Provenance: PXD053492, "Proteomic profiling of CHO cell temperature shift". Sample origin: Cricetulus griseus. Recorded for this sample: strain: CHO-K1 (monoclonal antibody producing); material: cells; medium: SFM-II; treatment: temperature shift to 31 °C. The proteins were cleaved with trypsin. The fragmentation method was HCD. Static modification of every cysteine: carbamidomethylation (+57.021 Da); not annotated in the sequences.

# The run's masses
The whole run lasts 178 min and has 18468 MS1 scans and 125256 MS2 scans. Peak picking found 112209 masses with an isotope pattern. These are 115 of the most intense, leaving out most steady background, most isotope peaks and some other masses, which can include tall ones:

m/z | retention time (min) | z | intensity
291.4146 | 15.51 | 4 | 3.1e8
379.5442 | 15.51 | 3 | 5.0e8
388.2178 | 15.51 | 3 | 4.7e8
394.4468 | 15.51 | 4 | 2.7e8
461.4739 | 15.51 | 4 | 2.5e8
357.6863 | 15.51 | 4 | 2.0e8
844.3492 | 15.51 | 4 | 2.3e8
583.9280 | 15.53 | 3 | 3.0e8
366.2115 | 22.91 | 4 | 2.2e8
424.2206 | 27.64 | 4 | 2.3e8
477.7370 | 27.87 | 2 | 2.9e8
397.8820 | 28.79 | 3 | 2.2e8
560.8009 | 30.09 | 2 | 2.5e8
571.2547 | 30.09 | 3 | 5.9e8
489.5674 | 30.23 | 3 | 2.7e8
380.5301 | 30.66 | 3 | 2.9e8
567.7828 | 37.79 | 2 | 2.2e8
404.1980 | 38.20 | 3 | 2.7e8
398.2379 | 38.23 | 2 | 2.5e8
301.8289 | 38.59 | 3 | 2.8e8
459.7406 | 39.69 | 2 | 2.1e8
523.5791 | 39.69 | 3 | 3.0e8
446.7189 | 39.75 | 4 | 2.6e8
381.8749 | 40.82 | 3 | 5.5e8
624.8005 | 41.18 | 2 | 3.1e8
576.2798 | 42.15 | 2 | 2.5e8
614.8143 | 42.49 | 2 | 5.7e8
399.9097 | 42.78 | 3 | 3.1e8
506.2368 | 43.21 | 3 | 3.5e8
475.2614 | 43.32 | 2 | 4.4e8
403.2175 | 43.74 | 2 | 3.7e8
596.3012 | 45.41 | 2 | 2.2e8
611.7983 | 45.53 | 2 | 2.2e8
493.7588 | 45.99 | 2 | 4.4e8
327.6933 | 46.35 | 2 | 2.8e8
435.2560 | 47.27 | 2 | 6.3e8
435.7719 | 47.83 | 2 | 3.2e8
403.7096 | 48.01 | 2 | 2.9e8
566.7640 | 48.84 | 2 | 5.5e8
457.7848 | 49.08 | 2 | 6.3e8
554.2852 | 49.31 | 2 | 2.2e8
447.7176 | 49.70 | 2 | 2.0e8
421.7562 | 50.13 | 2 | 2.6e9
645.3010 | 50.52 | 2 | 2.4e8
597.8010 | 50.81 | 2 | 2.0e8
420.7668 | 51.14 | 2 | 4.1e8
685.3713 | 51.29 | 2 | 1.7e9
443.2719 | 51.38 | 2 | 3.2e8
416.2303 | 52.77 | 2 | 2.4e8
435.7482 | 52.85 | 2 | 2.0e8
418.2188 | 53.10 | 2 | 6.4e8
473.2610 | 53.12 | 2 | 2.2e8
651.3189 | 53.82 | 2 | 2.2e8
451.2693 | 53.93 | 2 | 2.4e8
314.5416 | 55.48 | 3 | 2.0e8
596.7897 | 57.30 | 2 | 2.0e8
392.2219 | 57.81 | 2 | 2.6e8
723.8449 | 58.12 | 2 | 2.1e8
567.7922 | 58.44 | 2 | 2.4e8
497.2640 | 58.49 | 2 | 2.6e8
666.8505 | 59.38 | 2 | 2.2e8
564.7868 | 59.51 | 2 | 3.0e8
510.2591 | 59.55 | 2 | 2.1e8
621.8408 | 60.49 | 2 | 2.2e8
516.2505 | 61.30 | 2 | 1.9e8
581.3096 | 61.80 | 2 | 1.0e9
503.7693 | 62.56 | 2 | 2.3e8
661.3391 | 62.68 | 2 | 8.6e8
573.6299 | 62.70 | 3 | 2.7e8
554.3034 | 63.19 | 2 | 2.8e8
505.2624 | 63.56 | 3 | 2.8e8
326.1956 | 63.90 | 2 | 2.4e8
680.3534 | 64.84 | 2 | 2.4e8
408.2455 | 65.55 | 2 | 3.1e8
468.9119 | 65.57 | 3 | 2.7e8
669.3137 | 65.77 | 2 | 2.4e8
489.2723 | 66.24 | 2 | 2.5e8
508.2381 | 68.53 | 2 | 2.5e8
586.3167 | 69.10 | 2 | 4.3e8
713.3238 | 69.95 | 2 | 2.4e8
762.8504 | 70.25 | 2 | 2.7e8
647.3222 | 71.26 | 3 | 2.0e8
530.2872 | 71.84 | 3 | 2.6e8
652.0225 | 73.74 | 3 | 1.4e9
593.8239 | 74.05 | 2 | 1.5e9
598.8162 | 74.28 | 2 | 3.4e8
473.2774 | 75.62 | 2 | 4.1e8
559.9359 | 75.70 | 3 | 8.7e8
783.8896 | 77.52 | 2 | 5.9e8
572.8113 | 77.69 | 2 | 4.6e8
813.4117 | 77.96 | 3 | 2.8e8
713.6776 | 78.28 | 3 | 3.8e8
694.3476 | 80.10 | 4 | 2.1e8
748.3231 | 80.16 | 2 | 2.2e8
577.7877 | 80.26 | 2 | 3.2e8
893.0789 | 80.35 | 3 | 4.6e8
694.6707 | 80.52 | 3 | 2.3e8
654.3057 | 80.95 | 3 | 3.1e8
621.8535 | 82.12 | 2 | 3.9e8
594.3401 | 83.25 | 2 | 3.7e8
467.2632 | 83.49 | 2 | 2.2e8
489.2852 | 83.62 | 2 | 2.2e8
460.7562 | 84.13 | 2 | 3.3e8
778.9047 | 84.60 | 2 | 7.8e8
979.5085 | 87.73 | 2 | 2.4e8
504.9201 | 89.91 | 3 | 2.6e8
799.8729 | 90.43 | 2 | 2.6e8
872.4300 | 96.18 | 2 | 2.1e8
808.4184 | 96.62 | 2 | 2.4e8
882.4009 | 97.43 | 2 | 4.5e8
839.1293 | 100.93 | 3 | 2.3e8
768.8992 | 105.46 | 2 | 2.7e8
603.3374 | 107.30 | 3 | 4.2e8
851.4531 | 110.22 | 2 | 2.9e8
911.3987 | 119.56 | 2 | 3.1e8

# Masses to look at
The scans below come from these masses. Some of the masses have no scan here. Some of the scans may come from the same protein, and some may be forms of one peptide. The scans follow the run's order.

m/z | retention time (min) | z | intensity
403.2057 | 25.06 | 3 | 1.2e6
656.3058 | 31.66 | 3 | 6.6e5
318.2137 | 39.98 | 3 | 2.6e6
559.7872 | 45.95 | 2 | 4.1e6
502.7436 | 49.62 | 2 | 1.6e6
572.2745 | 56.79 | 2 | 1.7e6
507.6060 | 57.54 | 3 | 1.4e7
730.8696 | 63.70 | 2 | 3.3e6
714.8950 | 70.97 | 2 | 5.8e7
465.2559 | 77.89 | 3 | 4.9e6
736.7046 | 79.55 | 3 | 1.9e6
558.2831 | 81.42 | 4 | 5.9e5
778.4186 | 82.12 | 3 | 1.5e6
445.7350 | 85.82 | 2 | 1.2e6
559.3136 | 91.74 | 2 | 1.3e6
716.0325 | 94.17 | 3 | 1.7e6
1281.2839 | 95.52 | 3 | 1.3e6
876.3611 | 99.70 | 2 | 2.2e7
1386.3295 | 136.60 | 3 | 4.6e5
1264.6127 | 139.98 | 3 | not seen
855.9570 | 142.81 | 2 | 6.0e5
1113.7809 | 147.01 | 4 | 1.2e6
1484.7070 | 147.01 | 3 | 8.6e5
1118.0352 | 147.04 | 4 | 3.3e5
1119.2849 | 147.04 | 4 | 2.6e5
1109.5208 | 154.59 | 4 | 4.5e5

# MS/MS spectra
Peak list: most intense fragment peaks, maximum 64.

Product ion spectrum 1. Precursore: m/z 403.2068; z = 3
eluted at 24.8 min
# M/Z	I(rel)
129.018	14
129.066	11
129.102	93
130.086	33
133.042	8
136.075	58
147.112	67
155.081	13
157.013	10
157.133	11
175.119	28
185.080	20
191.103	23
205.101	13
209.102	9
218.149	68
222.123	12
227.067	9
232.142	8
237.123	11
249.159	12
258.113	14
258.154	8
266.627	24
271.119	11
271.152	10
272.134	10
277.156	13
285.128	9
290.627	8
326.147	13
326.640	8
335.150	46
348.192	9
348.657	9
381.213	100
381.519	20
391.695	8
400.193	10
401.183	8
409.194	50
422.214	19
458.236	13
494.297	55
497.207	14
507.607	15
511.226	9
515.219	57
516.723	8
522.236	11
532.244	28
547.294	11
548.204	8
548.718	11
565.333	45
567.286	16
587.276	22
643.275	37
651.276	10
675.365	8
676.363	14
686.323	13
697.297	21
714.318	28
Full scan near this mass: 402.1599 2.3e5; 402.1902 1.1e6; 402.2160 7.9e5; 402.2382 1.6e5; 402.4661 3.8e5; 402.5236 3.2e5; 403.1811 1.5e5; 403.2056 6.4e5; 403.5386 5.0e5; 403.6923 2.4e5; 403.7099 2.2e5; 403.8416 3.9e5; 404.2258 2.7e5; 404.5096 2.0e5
Candidate peptides:
* GGREDQALYAK, 0.99
From: 2'-deoxynucleoside 5'-phosphate N-hydrolase 1 (Dnph1, G3HYT5)
Annotated peaks: y3 381.213 | y1-H2O 129.102 | y2 218.149 | y1 147.112 | imm(Y) 136.075 | b5 515.219 | y4 494.297 | y5 565.333 | b6 643.275 | y1-NH3 130.086 | b7 714.318 | b7-NH3 697.297 | y10-NH3++ 567.286 | y6-NH3 676.363 | b5++ 258.113 | b5-H2O 497.207 | internal LY 277.156 | a7 686.323 | internal LY-CO 249.159 | b3 271.152 | b4 400.193 | internal ALY 348.192 | b7-H2O++ 348.657

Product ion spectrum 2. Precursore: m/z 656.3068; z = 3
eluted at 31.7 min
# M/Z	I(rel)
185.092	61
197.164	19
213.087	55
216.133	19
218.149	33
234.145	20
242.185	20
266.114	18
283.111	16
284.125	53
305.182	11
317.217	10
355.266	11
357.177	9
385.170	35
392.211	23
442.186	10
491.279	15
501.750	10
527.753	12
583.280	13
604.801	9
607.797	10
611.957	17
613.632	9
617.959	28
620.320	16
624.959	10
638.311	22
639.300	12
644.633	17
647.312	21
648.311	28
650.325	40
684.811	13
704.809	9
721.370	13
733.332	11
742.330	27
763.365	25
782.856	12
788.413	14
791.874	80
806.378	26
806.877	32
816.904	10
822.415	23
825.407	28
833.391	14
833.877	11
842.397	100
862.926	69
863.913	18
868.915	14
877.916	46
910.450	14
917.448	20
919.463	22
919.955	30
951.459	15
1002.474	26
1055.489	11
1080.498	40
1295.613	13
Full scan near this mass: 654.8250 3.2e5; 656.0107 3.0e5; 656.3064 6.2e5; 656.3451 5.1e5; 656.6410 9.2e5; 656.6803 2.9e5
Candidate peptides:
* DPATGTESKEETTEVSASK, 0.99
From: Minor histocompatibility antigen H13 (I79_008888, G3HEA9)
Annotated peaks: y16++ 842.397 | y15++ 791.874 | a2 185.092 | b2 213.087 | b3 284.125 | y17++ 877.916 | y10 1080.498 | b4 385.170 | y18+++ 617.959 | y12++ 648.311 | y14++ 763.365 | y4 392.211 | y8 822.415 | y2 234.145 | y18-H2O++ 917.448 | y2-H2O 216.133 | b3-H2O 266.114 | y6 620.320 | y9 951.459 | y5 491.279 | y17-H2O++ 868.915 | y16-H2O++ 833.391 | y7 721.370 | y12 1295.613 | y15-H2O++ 782.856 | y3 305.182 | y16-NH3++ 833.877 | b5 442.186 | y11++ 604.801 | a4 357.177

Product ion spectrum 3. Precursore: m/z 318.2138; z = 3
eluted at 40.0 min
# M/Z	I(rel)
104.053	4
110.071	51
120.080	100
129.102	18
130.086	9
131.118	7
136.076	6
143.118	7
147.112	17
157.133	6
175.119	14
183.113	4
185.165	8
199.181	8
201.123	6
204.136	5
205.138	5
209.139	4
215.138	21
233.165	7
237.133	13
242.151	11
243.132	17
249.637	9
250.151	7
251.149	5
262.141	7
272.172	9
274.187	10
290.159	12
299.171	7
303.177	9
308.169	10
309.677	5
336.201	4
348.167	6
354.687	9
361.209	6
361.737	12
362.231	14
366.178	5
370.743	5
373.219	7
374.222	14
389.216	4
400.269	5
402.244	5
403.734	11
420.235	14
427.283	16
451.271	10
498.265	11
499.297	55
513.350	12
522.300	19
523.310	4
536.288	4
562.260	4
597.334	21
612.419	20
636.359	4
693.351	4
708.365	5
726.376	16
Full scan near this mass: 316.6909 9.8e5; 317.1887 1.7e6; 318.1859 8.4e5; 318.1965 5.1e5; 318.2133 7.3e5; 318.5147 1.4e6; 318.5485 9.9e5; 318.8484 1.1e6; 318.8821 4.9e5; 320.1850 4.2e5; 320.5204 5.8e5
Candidate peptides:
* VLQVLKPR, 0.90
From: Glycerophosphodiester phosphodiesterase 1 (Gde1, G3ICV9)
Annotated peaks: y5 612.419 | y7++ 427.283 | y1 175.119 | y6-NH3++ 362.231 | y4 513.350 | y2 272.172 | a2 185.165 | y6++ 370.743 | y3 400.269
Probably mixed in: ILEVHVDK (3+), giving y1 147.112 | y2 262.141 | y3 361.209 | y4 498.265 | y5 597.334 | y6 726.376

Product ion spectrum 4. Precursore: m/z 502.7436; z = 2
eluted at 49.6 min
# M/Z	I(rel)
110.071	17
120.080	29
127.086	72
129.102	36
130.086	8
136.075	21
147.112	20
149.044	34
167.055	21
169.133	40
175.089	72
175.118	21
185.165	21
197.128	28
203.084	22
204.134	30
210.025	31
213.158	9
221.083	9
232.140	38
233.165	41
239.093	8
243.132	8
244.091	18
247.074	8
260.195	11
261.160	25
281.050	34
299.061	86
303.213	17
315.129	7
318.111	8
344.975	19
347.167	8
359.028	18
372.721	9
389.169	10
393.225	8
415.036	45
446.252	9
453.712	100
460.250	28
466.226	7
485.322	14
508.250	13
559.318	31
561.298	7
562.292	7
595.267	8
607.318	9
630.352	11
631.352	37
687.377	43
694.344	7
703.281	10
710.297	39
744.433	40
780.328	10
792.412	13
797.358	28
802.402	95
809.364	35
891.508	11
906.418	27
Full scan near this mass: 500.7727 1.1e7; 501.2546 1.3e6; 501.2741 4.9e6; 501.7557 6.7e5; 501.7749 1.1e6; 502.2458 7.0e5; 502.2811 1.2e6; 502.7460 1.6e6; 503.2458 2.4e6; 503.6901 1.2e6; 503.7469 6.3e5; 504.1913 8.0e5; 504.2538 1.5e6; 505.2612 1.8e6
Candidate peptides:
* AMDGAVLDGR, 0.99
From: Serine/arginine-rich splicing factor 2 (A0A8C2MYX4)
Annotated peaks: y8 802.402 | a2 175.089 | y7 687.377 | y2 232.140 | y5 559.318 | y4 460.250 | b2 203.084 | y1 175.118 | internal DGA 244.091 | y6 630.352 | y3 347.167 | b3 318.111

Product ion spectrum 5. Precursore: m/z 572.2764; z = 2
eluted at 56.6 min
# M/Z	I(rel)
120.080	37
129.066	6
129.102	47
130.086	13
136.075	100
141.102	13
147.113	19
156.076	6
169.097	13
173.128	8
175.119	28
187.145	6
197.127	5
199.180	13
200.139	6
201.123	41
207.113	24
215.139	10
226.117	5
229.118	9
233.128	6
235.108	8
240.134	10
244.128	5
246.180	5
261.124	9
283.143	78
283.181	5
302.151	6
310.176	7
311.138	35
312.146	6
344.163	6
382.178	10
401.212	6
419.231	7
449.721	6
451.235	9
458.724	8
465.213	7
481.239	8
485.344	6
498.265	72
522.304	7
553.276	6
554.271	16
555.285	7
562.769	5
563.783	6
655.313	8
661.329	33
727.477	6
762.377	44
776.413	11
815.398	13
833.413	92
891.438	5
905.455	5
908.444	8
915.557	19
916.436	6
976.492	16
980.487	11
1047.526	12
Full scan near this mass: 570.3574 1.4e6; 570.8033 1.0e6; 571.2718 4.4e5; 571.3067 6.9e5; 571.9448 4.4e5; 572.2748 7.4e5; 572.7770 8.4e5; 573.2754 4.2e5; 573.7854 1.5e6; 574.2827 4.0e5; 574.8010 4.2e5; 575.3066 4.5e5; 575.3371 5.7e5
Candidate peptides:
* YFATYPPER, 0.99
From: 2'-deoxynucleoside 5'-phosphate N-hydrolase 1 (Dnph1, G3HYT5)
Annotated peaks: imm(Y) 136.075 | y7 833.413 | a2 283.143 | y4 498.265 | y6 762.377 | imm(F) 120.080 | b2 311.138 | y5 661.329 | y1 175.119 | y7-H2O 815.398 | y8 980.487 | b3 382.178 | internal YP 261.124 | y4-NH3 481.239 | b4-H2O 465.213 | y3 401.212 | internal YP-CO 233.128

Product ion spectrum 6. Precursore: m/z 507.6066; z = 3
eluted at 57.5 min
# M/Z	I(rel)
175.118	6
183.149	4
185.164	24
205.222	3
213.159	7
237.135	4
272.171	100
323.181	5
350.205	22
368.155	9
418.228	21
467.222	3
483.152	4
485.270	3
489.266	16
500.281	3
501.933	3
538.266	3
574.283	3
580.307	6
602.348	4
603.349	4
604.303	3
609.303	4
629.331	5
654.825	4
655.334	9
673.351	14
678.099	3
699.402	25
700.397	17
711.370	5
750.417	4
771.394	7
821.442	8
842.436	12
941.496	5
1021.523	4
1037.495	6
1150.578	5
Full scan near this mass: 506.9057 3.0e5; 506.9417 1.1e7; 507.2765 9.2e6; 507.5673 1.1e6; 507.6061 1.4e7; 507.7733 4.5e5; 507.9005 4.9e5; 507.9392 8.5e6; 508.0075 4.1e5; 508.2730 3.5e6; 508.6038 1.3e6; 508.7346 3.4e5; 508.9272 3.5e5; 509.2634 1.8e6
Candidate peptides:
* VLTEHVAAAELDPR, 0.99
From: 2'-deoxynucleoside 5'-phosphate N-hydrolase 1 (Dnph1, G3HYT5)
Annotated peaks: y2 272.171 | a2 185.164 | y8 842.436 | internal TEH 368.155 | b8 821.442 | y7 771.394 | b2 213.159 | y1 175.118 | b5 580.307 | y13++ 711.370 | y9 941.496 | y5 629.331 | b7 750.417 | y12++ 654.825 | internal HV 237.135 | b10 1021.523 | parent-NH3+++ 501.933 | y4 500.281 | y11++ 604.303 | internal TEHV 467.222

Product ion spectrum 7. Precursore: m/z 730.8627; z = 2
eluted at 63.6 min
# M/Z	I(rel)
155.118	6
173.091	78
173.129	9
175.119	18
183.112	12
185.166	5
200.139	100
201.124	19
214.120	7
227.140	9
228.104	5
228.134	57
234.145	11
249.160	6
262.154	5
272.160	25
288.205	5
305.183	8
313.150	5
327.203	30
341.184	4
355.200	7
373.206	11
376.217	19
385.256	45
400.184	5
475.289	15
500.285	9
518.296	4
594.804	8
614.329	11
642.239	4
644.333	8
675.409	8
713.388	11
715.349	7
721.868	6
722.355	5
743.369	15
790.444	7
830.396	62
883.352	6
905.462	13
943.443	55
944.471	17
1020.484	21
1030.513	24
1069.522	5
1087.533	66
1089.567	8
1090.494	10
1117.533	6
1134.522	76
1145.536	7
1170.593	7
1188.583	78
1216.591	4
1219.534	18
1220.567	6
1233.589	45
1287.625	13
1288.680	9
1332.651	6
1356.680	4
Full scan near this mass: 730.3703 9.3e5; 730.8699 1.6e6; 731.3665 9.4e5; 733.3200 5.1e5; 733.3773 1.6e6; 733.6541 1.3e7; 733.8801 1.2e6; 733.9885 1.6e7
Candidate peptides:
* NLVNDDDSIVAASK, 0.99
From: Ubiquitin-protein ligase E3A (Ube3a, A0A9J7FMM9)
Annotated peaks: a2 200.139 | y11 1134.522 | b2 228.134 | y12 1233.589 | b3 327.203 | y10 1020.484 | y4 376.217 | y5 475.289 | y9 905.462 | y2 234.145 | y7 675.409 | y3 305.183 | y8 790.444 | parent-H2O++ 721.868 | parent-NH3++ 722.355 | y12-NH3 1216.591
Probably mixed in: TAVTGSLSENDPLR (2+), giving b2 173.091 | y1 175.119 | b3 272.160 | y2 288.205 | b4 373.206 | y3 385.256 | y4 500.285 | y5 614.329 | y6 743.369 | y7 830.396 | y9 1030.513 | y10 1087.533 | y11 1188.583

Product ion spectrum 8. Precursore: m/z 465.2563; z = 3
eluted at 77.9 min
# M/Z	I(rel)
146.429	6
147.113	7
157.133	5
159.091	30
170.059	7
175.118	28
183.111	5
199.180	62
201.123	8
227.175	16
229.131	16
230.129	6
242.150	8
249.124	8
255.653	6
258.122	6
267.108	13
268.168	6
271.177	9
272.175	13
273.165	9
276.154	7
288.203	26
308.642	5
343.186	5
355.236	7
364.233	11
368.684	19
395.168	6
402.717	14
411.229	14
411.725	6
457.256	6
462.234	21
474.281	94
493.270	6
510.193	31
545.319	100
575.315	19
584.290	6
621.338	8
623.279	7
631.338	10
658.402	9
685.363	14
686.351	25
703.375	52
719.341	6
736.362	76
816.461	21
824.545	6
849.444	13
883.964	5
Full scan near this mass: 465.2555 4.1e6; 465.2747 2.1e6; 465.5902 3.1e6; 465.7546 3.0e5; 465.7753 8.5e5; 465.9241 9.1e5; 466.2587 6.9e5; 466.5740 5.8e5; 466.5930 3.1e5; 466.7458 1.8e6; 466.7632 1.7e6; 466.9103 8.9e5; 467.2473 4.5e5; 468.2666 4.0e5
Candidate peptides:
* LIHEQDLAWLR, 0.99
From: 2'-deoxynucleoside 5'-phosphate N-hydrolase 1 (Dnph1, G3HYT5)
Annotated peaks: y4 545.319 | y3 474.281 | b6 736.362 | a2 199.180 | internal HEQD 510.193 | imm(W) 159.091 | y1 175.118 | y2 288.203 | b6++ 368.684 | b2 227.175 | y3-NH3++ 229.131 | internal HE 267.108 | b7 849.444 | b3 364.233 | y2-NH3 271.177 | y4++ 273.165 | y5 658.402 | b5 621.338 | b6-NH3 719.341 | y9++ 584.290 | y3-NH3 457.256 | b4 493.270 | internal AW 258.122 | internal AW-CO 230.129 | internal HEQ 395.168

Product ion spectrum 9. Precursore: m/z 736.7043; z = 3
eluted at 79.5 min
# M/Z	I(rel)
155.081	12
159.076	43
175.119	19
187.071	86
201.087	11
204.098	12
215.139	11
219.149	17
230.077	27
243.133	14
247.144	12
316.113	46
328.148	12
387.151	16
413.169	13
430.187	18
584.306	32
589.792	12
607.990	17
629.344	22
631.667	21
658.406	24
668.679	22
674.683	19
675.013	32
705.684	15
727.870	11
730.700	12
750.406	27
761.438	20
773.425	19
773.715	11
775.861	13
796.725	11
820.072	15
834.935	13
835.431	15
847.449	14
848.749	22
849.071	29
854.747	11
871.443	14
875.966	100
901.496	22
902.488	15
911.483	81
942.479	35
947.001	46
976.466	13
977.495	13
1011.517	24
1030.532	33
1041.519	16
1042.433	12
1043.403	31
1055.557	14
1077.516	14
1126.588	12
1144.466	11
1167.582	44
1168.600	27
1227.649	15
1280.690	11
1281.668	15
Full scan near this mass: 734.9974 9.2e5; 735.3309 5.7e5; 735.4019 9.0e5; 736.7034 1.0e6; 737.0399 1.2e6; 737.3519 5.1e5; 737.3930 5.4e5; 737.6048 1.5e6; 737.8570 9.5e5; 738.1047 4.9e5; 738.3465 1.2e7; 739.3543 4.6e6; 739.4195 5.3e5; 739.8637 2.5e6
Relative to scan 8, the neutral mass is about 814.34 Da heavier. Shared peaks include scan 8's y1 and y5. Shifted by that mass, divided by the ion's charge: scan 8's b2 to 1041.519 (b11 here), b6++ to 775.861 (b15++ here).
Candidate peptides:
* GEEAAGGDKLIHEQDLAWLR, 0.99
From: 2'-deoxynucleoside 5'-phosphate N-hydrolase 1 (Dnph1, G3HYT5)
Annotated peaks: y15++ 875.966 | b2 187.071 | y16++ 911.483 | y17++ 947.001 | b3 316.113 | y9 1167.582 | a2 159.076 | y8 1030.532 | y18+++ isotope 675.013 | y9++ 584.306 | internal GGD 230.077 | y5 658.406 | y18++ 1011.517 | y7 901.496 | y17+++ 631.667 | y12++ 761.438 | y18+++ 674.683 | y1 175.119 | y6 773.425 | b4 387.151 | b11 1041.519 | y16-H2O++ 902.488 | y14++ 847.449 | b15++ 775.861 | b12++ 589.792 | parent-H2O+++ 730.700 | internal EA 201.087 | y10 1280.690
Probably mixed in: VFTAIANQPWAQK (2+), giving b2 247.144 | y5 629.344 | y7 871.443 | y8 942.479 | y9 1055.557 | y11 1227.649

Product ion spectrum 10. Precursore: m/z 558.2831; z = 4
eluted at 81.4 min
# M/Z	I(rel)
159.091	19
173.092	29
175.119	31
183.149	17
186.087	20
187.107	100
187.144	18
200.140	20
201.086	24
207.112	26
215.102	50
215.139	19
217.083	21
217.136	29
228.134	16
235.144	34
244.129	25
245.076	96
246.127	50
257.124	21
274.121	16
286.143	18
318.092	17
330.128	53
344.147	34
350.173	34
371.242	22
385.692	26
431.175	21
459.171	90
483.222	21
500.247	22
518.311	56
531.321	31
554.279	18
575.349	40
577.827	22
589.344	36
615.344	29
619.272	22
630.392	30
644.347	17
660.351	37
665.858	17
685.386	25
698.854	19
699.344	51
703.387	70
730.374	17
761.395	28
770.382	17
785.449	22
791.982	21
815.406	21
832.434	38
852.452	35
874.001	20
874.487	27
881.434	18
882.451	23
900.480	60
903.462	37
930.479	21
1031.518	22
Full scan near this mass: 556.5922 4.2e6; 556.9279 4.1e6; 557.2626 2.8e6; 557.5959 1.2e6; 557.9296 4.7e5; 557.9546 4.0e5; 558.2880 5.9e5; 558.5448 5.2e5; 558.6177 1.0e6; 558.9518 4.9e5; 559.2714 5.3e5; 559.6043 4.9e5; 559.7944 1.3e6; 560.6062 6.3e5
Candidate peptides: no confident match

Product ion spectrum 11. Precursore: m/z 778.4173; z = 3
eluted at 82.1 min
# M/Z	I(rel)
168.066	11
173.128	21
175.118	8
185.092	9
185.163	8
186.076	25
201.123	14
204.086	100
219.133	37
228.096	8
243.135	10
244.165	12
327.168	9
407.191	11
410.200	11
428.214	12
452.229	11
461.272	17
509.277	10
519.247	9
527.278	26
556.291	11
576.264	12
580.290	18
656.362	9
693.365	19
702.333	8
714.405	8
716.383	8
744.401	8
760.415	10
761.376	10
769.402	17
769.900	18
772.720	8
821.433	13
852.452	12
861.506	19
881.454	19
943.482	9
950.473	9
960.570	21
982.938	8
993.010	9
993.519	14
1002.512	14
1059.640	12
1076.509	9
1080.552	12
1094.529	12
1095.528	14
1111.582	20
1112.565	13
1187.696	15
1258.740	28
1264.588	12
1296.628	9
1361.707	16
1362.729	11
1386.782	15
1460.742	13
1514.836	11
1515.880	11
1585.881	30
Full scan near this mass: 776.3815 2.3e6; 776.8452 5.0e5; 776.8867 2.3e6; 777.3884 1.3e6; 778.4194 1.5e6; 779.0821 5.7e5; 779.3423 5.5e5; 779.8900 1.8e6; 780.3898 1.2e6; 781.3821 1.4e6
Candidate peptides: unknown

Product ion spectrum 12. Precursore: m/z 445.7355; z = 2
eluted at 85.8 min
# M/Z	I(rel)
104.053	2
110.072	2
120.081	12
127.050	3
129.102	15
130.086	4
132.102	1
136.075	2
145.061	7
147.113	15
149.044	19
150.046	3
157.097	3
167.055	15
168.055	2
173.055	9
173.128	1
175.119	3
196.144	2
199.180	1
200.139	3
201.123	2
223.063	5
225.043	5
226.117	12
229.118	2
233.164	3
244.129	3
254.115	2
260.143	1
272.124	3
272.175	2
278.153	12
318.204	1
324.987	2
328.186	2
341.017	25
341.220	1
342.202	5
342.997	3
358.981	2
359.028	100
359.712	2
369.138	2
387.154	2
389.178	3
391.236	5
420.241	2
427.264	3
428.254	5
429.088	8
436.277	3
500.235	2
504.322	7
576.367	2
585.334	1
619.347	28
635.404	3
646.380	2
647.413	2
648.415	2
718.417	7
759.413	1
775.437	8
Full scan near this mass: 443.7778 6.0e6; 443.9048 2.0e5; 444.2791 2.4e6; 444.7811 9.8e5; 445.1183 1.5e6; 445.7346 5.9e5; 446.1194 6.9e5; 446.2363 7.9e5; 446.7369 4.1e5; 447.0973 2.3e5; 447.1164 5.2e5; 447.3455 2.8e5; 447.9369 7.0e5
Candidate peptides:
* DGVDKFPI, 0.98
From: Olfactory receptor (H671_6g16038, A0A061HYR3)
Annotated peaks: y5 619.347 | imm(F) 120.081 | b2 173.055 | y7 775.437 | a2 145.061 | y6 718.417 | y4 504.322 | a3 244.129 | b3 272.124 | b4-H2O 369.138 | b3-H2O 254.115 | b4 387.154 | y6++ 359.712 | y1 132.102

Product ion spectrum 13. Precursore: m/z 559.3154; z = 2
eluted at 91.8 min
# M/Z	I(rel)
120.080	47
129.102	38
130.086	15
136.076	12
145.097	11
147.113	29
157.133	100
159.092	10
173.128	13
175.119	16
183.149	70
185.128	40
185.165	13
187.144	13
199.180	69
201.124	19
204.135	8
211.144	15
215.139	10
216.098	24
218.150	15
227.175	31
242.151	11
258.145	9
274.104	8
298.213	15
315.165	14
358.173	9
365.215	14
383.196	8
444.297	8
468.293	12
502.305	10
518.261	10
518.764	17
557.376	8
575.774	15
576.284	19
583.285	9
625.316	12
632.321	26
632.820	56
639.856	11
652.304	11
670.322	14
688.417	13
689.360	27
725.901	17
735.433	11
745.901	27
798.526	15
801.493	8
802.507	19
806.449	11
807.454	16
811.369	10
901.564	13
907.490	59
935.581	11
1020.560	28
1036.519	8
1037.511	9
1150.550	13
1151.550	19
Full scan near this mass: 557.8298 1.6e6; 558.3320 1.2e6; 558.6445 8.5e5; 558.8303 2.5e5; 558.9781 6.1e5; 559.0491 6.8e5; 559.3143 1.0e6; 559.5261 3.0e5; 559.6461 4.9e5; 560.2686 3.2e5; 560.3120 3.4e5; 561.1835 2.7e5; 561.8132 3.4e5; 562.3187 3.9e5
Candidate peptides:
* PLGDGLSLAFK, 0.98
From: Catechol O-methyltransferase domain-containing protein 1 (Comtd1, G3GWR3)
Annotated peaks: a2 183.149 | y9 907.490 | imm(F) 120.080 | y1-H2O 129.102 | y1 147.113 | y10 1020.560 | y1-NH3 130.086 | b2 211.144 | y3 365.215 | y7 735.433 | b9-H2O 806.449 | internal GLS 258.145 | b4 383.196

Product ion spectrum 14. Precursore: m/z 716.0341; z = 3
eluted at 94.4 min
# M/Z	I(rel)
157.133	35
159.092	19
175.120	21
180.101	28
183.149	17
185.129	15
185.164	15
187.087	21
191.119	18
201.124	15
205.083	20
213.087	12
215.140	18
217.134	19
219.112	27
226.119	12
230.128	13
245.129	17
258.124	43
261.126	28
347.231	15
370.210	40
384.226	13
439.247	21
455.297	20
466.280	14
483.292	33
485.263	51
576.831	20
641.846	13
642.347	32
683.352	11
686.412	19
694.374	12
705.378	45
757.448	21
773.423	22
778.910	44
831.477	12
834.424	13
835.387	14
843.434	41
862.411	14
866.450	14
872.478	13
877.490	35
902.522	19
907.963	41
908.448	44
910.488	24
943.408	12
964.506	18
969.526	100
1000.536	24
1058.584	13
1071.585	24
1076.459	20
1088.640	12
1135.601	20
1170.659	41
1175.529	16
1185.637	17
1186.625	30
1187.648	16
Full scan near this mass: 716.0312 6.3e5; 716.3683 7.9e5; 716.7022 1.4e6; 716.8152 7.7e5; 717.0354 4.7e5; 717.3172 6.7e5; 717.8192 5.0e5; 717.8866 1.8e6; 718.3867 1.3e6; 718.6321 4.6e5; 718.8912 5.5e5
Candidate peptides:
* AIETYQEAASLPDAPTELVK, 0.90
From: Aspartyl/asparaginyl beta-hydroxylase (Asph, A0A8C2MVD9)
Annotated peaks: y9 969.526 | y9++ 485.263 | y17-NH3++ 908.448 | y17-H2O++ 907.963 | a2 157.133 | y7 757.448 | y6 686.412 | b2 185.129 | b7 835.387 | y16++ 866.450 | y8 872.478

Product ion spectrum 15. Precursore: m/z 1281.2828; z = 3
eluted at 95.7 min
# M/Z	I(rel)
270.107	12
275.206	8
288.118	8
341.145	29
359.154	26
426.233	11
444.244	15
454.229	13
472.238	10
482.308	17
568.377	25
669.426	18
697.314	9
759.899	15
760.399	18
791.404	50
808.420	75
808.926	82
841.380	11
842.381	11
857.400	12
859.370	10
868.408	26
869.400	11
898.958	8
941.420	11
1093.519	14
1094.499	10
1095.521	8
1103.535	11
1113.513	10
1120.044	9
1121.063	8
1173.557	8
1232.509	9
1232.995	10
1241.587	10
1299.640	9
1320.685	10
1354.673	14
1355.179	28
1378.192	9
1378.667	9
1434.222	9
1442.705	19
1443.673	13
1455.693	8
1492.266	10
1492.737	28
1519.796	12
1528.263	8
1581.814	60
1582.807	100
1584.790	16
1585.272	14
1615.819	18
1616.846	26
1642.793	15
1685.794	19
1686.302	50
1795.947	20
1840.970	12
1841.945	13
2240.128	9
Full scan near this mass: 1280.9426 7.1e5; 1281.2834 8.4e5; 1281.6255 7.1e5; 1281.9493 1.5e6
Candidate peptides:
* EGTAISDNAVEDSSIISEEVN(deam)VPSVEEQQDTPPVKK, 0.45
* another sequence or form, 0.55
From: Aspartyl/asparaginyl beta-hydroxylase (Asph, A0A8C2MVD9), if the peptide is right
Annotated peaks: y14 isotope 1582.807 | y14 1581.814 | y31++ isotope 1686.302 | y14++ 791.404 | b4-H2O 341.145 | b4 359.154 | y5 568.377 | y26++ 1442.705 | y31++ 1685.794 | y6 669.426 | y29++ 1584.790 | a5 444.244 | b5-H2O 454.229 | b3-H2O 270.107 | b9-H2O isotope 842.381 | b10-NH3 941.420 | b9-H2O 841.380 | b5 472.238 | y24++ 1320.685 | b9 859.370 | y20 2240.128 | y25++ 1378.192 | y2 275.206 | b3 288.118

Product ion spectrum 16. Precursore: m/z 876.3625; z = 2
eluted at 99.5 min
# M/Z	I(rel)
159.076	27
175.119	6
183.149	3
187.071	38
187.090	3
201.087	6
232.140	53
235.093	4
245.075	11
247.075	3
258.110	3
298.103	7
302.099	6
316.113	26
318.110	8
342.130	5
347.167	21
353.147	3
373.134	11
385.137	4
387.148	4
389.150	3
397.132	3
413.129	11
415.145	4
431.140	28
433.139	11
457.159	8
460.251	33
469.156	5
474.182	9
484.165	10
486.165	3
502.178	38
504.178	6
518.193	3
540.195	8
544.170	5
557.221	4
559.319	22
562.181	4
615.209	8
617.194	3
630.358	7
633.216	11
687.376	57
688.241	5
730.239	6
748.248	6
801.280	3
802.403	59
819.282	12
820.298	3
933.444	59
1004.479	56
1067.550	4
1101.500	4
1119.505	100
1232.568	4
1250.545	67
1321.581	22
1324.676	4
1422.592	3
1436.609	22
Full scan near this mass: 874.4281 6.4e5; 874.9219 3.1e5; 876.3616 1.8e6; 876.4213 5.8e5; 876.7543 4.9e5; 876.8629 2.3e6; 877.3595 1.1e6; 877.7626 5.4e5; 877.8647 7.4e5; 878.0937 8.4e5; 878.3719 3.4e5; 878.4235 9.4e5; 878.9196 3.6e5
Against scan 4, the neutral mass is about 747.24 Da heavier. Recurring here: that scan's y1, y2, y3, y4, y5, y6, y7 and y8.
Candidate peptides:
* DAEDAMDAMDGAVLDGR, 0.99
From: Serine/arginine-rich splicing factor 2 (A0A8C2MYX4)
Annotated peaks: y11 1119.505 | y12 1250.545 | y9 933.444 | y8 802.403 | y7 687.376 | y10 1004.479 | y2 232.140 | b5 502.178 | b2 187.071 | y4 460.251 | b4 431.140 | a2 159.076 | b3 316.113 | y5 559.319 | y13 1321.581 | y14 1436.609 | y3 347.167 | b8 819.282 | internal DAMD 433.139 | b4-H2O 413.129 | b6 633.216 | internal ED 245.075 | b5-H2O 484.165 | a5 474.182 | internal DAM 318.110 | b6-H2O 615.209 | b3-H2O 298.103 | y6 630.358 | y1 175.119 | internal AE 201.087 | b7-H2O 730.239 | b7 748.248 | y11-H2O 1101.500 | internal AEDA 387.148 | internal MD 247.075 | internal AMDA 389.150

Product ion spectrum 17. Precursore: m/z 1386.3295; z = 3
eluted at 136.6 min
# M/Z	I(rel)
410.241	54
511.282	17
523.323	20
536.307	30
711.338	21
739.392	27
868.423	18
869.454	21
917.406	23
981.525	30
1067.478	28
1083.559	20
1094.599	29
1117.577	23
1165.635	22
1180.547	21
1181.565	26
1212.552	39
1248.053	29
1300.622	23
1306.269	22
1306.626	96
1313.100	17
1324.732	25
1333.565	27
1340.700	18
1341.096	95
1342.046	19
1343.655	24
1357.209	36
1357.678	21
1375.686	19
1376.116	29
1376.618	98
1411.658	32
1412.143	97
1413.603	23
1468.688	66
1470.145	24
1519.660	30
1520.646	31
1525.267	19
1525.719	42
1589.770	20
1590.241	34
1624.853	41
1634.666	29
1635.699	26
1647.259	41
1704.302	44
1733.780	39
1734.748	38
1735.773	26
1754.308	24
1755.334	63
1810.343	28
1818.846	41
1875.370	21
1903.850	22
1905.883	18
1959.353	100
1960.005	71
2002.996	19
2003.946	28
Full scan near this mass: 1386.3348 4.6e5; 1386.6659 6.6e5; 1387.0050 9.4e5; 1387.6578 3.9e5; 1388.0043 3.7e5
Candidate peptides:
* LQPALQTLDELLAAGEAGTFDVAVVDADKENCTAYYER, 0.60
* another sequence or form, 0.40
From: Catechol O-methyltransferase domain-containing protein 1 (Comtd1, G3GWR3), if the peptide is right
Annotated peaks: b34-H2O++ 1755.334 | b4 410.241 | y26++ 1411.658 | y12 1519.660 | y13 1634.666 | y25++ 1376.116 | y10 1333.565 | y16 1903.850 | b5 523.323 | b31-NH3++ 1589.770

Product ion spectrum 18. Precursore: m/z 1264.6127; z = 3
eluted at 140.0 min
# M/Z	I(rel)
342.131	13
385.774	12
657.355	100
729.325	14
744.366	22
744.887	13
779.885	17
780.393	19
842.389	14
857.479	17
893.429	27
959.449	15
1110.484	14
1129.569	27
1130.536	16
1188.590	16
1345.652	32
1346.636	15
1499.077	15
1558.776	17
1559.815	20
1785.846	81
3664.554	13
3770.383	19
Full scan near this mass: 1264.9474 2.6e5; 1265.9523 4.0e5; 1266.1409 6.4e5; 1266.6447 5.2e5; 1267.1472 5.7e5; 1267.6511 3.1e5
Candidate peptides:
* TGCVDLTITNLLEGAVAFMPEDVSEGSQSLPSASAPK, 0.60
* another sequence or form, 0.40
From: Lipid droplet-regulating VLDL assembly factor AUP1 (Aup1, A0A8C2QH76), if the peptide is right
Annotated peaks: y7 657.355 | y18 1785.846 | y14 1345.652 | y12 1129.569 | y18++ 893.429 | y16++ 780.393 | b15 1558.776 | y9 857.479 | b11 1188.590 | b7-H2O 729.325 | internal PED 342.131

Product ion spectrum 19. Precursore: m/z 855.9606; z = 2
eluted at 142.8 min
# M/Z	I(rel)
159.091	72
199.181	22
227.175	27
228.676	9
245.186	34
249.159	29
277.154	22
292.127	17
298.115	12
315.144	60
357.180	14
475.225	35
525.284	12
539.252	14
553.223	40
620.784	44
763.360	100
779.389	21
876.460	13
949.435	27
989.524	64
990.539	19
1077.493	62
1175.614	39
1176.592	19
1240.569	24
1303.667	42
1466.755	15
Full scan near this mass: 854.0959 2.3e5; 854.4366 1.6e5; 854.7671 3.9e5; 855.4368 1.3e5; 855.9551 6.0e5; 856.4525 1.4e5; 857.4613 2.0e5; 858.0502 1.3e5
Candidate peptides:
* LLPPEDNPLWQYLL, 0.99
From: Catechol O-methyltransferase domain-containing protein 1 (Comtd1, G3GWR3)
Annotated peaks: imm(W) 159.091 | b9 989.524 | b11 1303.667 | internal PPEDN 553.223 | b10 1175.614 | y2 245.186 | b2 227.175 | a2 199.181 | b7 779.389 | b12 1466.755 | b8 876.460 | internal PLWQ 525.284

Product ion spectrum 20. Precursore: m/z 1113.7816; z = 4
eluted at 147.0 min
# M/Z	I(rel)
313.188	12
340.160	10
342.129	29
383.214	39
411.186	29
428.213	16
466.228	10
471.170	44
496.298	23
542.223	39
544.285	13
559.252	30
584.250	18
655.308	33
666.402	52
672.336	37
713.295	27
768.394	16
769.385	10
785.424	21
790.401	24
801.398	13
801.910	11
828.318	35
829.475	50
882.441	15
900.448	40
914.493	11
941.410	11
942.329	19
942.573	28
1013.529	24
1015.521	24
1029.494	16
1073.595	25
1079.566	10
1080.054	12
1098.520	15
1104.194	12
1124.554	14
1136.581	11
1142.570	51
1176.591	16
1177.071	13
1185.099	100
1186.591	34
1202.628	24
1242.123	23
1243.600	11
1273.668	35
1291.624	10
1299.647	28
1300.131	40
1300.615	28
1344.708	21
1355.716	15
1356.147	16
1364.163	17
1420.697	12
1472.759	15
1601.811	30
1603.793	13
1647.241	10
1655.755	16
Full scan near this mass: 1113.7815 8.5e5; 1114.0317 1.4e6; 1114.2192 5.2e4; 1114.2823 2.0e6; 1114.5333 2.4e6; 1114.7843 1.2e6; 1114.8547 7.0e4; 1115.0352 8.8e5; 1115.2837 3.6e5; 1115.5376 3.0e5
Candidate peptides:
* QALDMILDLEPDEELEDNPNQSDLIEQAAEMLYGLIHAR, 0.99
From: Casein kinase II subunit beta (Csnk2b, G3HZG2)
Annotated peaks: y21++ 1185.099 | y6 666.402 | b10 1142.570 | y7 829.475 | internal EPDE 471.170 | b8 900.448 | b5-NH3 542.223 | y3 383.214 | b6 672.336 | y11 1273.668 | b6-NH3 655.308 | b5 559.252 | y14 1601.811 | b4-NH3 411.186 | internal EPD 342.129 | y23++ 1299.647 | internal PDEELE 713.295 | y9 1073.595 | y18++ 1015.521 | y21+++ 790.401 | y10 1202.628 | b9 1013.529 | y4 496.298 | y22++ 1242.123 | y12 1344.708 | b7 785.424 | y24++ 1364.163 | b7-NH3 768.394 | y29++ 1655.755 | y21-NH3++ 1176.591 | b4 428.213 | y13 1472.759 | b8-H2O 882.441 | b10-H2O 1124.554 | y14++ 801.398 | y25++ 1420.697 | y29+++ 1104.194 | b3 313.188 | y20++ 1136.581 | y16++ 914.493 | y19++ 1079.566 | y29-NH3++ 1647.241 | internal PNQ 340.160

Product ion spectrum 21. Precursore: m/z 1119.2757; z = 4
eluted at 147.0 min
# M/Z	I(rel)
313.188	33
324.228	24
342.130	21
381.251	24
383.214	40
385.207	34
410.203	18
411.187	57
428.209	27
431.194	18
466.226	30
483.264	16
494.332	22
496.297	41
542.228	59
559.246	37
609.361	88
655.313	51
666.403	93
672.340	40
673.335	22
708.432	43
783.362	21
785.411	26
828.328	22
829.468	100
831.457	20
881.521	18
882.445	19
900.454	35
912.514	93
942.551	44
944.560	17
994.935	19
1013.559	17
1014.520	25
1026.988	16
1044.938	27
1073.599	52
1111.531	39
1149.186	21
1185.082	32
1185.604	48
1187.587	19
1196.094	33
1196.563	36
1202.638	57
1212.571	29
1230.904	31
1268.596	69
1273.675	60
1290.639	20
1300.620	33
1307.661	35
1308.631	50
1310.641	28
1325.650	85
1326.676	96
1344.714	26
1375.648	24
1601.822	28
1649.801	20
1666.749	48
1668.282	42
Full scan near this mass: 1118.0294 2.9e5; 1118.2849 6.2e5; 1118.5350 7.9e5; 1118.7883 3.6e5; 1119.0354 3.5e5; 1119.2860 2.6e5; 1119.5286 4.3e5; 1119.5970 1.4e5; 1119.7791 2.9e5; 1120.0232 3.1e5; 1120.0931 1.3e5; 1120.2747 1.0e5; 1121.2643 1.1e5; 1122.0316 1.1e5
Compared with scan 20, the neutral mass is about 21.98 Da heavier. The peaks in common include scan 20's y4, y6, y7, y9, y10, y11, y12 and y14. Moved by the same mass, divided by the ion's charge: that scan's y21++ to 1196.094, y23++ to 1310.641, y29++ to 1666.749, y29+++ to 1111.531.
Candidate peptides:
* QALDMILDLEPDEELEDNPNQSDLIEQAAEMLYGLIHAR with a sodium ion in place of a proton (+21.982 Da) (unlocalised), 0.90
From: Casein kinase II subunit beta (Csnk2b, G3HZG2)
Annotated peaks: y7 829.468 | y12-H2O 1326.676 | y6 666.403 | y11 1273.675 | b5-NH3 542.228 | y10 1202.638 | b4-NH3 411.187 | y9 1073.599 | b6-NH3 655.313 | y10-NH3 1185.604 | y29++ 1666.749 | y8 942.551 | y4 496.297 | y3 383.214 | b6 672.340 | y29+++ 1111.531 | b5 559.246 | b8 900.454 | b3 313.188 | y21++ 1196.094 | y14 1601.822 | y23++ 1310.641 | b4 428.209 | b7 785.411 | y12 1344.714 | internal EPD 342.130 | y21-NH3++ 1187.587 | b8-H2O 882.445 | b4-H2O 410.203 | internal ALDM 431.194

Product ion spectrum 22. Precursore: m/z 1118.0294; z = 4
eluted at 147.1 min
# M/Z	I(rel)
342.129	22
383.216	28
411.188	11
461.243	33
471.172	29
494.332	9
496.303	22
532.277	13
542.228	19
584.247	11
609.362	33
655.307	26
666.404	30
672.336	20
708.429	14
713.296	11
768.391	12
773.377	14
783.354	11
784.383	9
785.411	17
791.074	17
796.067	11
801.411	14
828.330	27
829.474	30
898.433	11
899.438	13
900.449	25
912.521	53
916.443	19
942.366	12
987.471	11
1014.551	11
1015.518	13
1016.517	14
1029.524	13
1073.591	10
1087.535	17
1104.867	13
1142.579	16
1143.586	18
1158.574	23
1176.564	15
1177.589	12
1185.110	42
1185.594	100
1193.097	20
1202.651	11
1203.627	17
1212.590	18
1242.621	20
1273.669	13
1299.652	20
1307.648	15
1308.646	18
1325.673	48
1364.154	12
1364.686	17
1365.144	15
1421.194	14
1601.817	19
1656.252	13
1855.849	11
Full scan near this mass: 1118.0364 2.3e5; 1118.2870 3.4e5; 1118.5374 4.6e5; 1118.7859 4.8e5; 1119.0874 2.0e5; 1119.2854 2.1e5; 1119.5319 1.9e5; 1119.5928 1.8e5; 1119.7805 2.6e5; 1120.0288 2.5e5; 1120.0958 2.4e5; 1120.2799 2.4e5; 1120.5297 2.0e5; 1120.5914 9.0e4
Candidate peptides:
* QALDM(ox)ILDLEPDEELEDNPN(deam)QSDLIEQAAEMLYGLIHAR, 0.25
* QALDMILDLEP(ox)DEELEDNPN(deam)QSDLIEQAAEMLYGLIHAR, 0.15
* QALDM(ox)ILDLEPDEELEDNPNQSDLIEQAAEMLYGLIHAR picked at isotope +1, 0.15
* QALDM(ox)ILDLEPDEELEDNPNQ(deam)SDLIEQAAEMLYGLIHAR, 0.15
* another sequence or form, 0.30
From: Casein kinase II subunit beta (Csnk2b, G3HZG2), if the peptide is right
Annotated peaks, taking the likeliest candidate: y21++ 1185.594 | y6 666.404 | y7 829.474 | internal EPDE 471.172 | y3 383.216 | b10 1158.574 | internal EPD 342.129 | y4 496.303 | y22++ 1242.621 | b8 916.443 | y14 1601.817 | y21-H2O++ 1176.564 | y25++ 1421.194 | b7 801.411 | b9 1029.524 | y11 1273.669 | y18++ 1015.518 | y29++ 1656.252 | internal PDEELE 713.296 | y10 1202.651 | b4-NH3 411.188 | b8-H2O 898.433 | y9 1073.591 | b7-NH3 784.383

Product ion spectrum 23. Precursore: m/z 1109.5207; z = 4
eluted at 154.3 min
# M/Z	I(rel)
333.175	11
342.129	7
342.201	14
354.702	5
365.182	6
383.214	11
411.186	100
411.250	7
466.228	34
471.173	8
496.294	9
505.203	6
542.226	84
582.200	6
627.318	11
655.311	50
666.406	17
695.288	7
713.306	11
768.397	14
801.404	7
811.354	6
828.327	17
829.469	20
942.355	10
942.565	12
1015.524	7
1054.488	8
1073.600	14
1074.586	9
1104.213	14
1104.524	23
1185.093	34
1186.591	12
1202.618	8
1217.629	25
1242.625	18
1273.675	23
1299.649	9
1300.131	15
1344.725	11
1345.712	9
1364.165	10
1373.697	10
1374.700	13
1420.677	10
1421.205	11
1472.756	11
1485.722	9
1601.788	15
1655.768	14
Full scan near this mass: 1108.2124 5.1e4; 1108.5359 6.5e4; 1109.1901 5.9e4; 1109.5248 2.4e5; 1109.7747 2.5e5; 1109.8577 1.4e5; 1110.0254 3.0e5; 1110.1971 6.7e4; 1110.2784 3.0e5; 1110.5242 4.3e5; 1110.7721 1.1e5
Relative to scan 20, the neutral mass is about 17.04 Da lighter. The peaks in common include that scan's y14, y14++, y18++, y21++, y23++, y24++, y25++ and y29++. Shifted by that mass: that scan's b7 to 768.397.
Candidate peptides:
* (pyro)-QALDMILDLEPDEELEDNPNQSDLIEQAAEMLYGLIHAR, 0.99
From: Casein kinase II subunit beta (Csnk2b, G3HZG2)
Annotated peaks: b4 411.186 | b5 542.226 | b6 655.311 | y21++ 1185.093 | y11 1273.675 | y7 829.469 | y6 666.406 | y14 1601.788 | b7 768.397 | y29++ 1655.768 | internal ILD 342.201 | y9 1073.600 | y8 942.565 | y3 383.214 | y12 1344.725 | a6 627.318 | y13 1472.756 | y24++ 1364.165 | y25++ 1420.677 | y4 496.294 | y23++ 1299.649 | y10 1202.618 | internal EPDE 471.173 | y14++ 801.404 | internal EPD 342.129 | y18++ 1015.524

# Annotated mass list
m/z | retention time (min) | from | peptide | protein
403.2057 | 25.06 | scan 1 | GGREDQALYAK | Dnph1
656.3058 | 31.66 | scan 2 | DPATGTESKEETTEVSASK | Minor histocompatibility antigen H13 (G3HEA9)
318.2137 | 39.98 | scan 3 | VLQVLKPR | Gde1
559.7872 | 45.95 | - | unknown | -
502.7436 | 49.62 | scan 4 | AMDGAVLDGR | Serine/arginine-rich splicing factor 2 (A0A8C2MYX4)
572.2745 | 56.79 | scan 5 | YFATYPPER | Dnph1
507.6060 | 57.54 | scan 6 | VLTEHVAAAELDPR | Dnph1
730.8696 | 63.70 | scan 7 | NLVNDDDSIVAASK | Ube3a
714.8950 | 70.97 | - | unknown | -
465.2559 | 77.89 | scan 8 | LIHEQDLAWLR | Dnph1
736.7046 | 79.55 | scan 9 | GEEAAGGDKLIHEQDLAWLR | Dnph1
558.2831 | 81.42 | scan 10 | unknown | -
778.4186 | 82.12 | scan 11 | unknown | -
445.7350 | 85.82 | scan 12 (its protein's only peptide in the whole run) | DGVDKFPI | Olfactory receptor (A0A061HYR3) (rests on one peptide)
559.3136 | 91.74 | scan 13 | PLGDGLSLAFK | Comtd1
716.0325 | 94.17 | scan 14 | AIETYQEAASLPDAPTELVK | Asph
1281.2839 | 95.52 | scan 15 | EGTAISDNAVEDSSIISEEVN(deam)VPSVEEQQDTPPVKK (only a guess) | Asph, if the peptide is right
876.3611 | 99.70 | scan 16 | DAEDAMDAMDGAVLDGR | Serine/arginine-rich splicing factor 2 (A0A8C2MYX4)
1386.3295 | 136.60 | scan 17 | LQPALQTLDELLAAGEAGTFDVAVVDADKENCTAYYER (uncertain) | Comtd1, if the peptide is right
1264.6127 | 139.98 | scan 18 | TGCVDLTITNLLEGAVAFMPEDVSEGSQSLPSASAPK (uncertain) | Aup1, if the peptide is right
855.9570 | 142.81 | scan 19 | LLPPEDNPLWQYLL | Comtd1
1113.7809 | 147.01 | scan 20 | QALDMILDLEPDEELEDNPNQSDLIEQAAEMLYGLIHAR | Csnk2b
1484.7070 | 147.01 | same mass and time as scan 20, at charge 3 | QALDMILDLEPDEELEDNPNQSDLIEQAAEMLYGLIHAR | Csnk2b
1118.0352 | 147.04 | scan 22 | QALDM(ox)ILDLEPDEELEDNPN(deam)QSDLIEQAAEMLYGLIHAR (only a guess) | Csnk2b, if the peptide is right
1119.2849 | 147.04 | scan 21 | QALDMILDLEPDEELEDNPNQSDLIEQAAEMLYGLIHAR, carrying a sodium ion in place of a proton (+21.982 Da) at an undetermined site | Csnk2b
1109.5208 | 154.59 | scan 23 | (pyro)-QALDMILDLEPDEELEDNPNQSDLIEQAAEMLYGLIHAR | Csnk2b

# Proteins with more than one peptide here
- Scans 1, 5, 6, 8 and 9: 5 peptides of 2'-deoxynucleoside 5'-phosphate N-hydrolase 1 (Dnph1, G3HYT5). These scans cover residues 20-30, 41-74 and 146-154 of its 163 residues.
- Scans 4 and 16: 2 peptides of Serine/arginine-rich splicing factor 2 (A0A8C2MYX4). These scans cover residues 67-83 of its 221 residues.
- Scans 13 and 19: 2 peptides of Catechol O-methyltransferase domain-containing protein 1 (Comtd1, G3GWR3). These scans cover residues 46-59 and 251-261 of its 262 residues. Scan 17 may belong here too.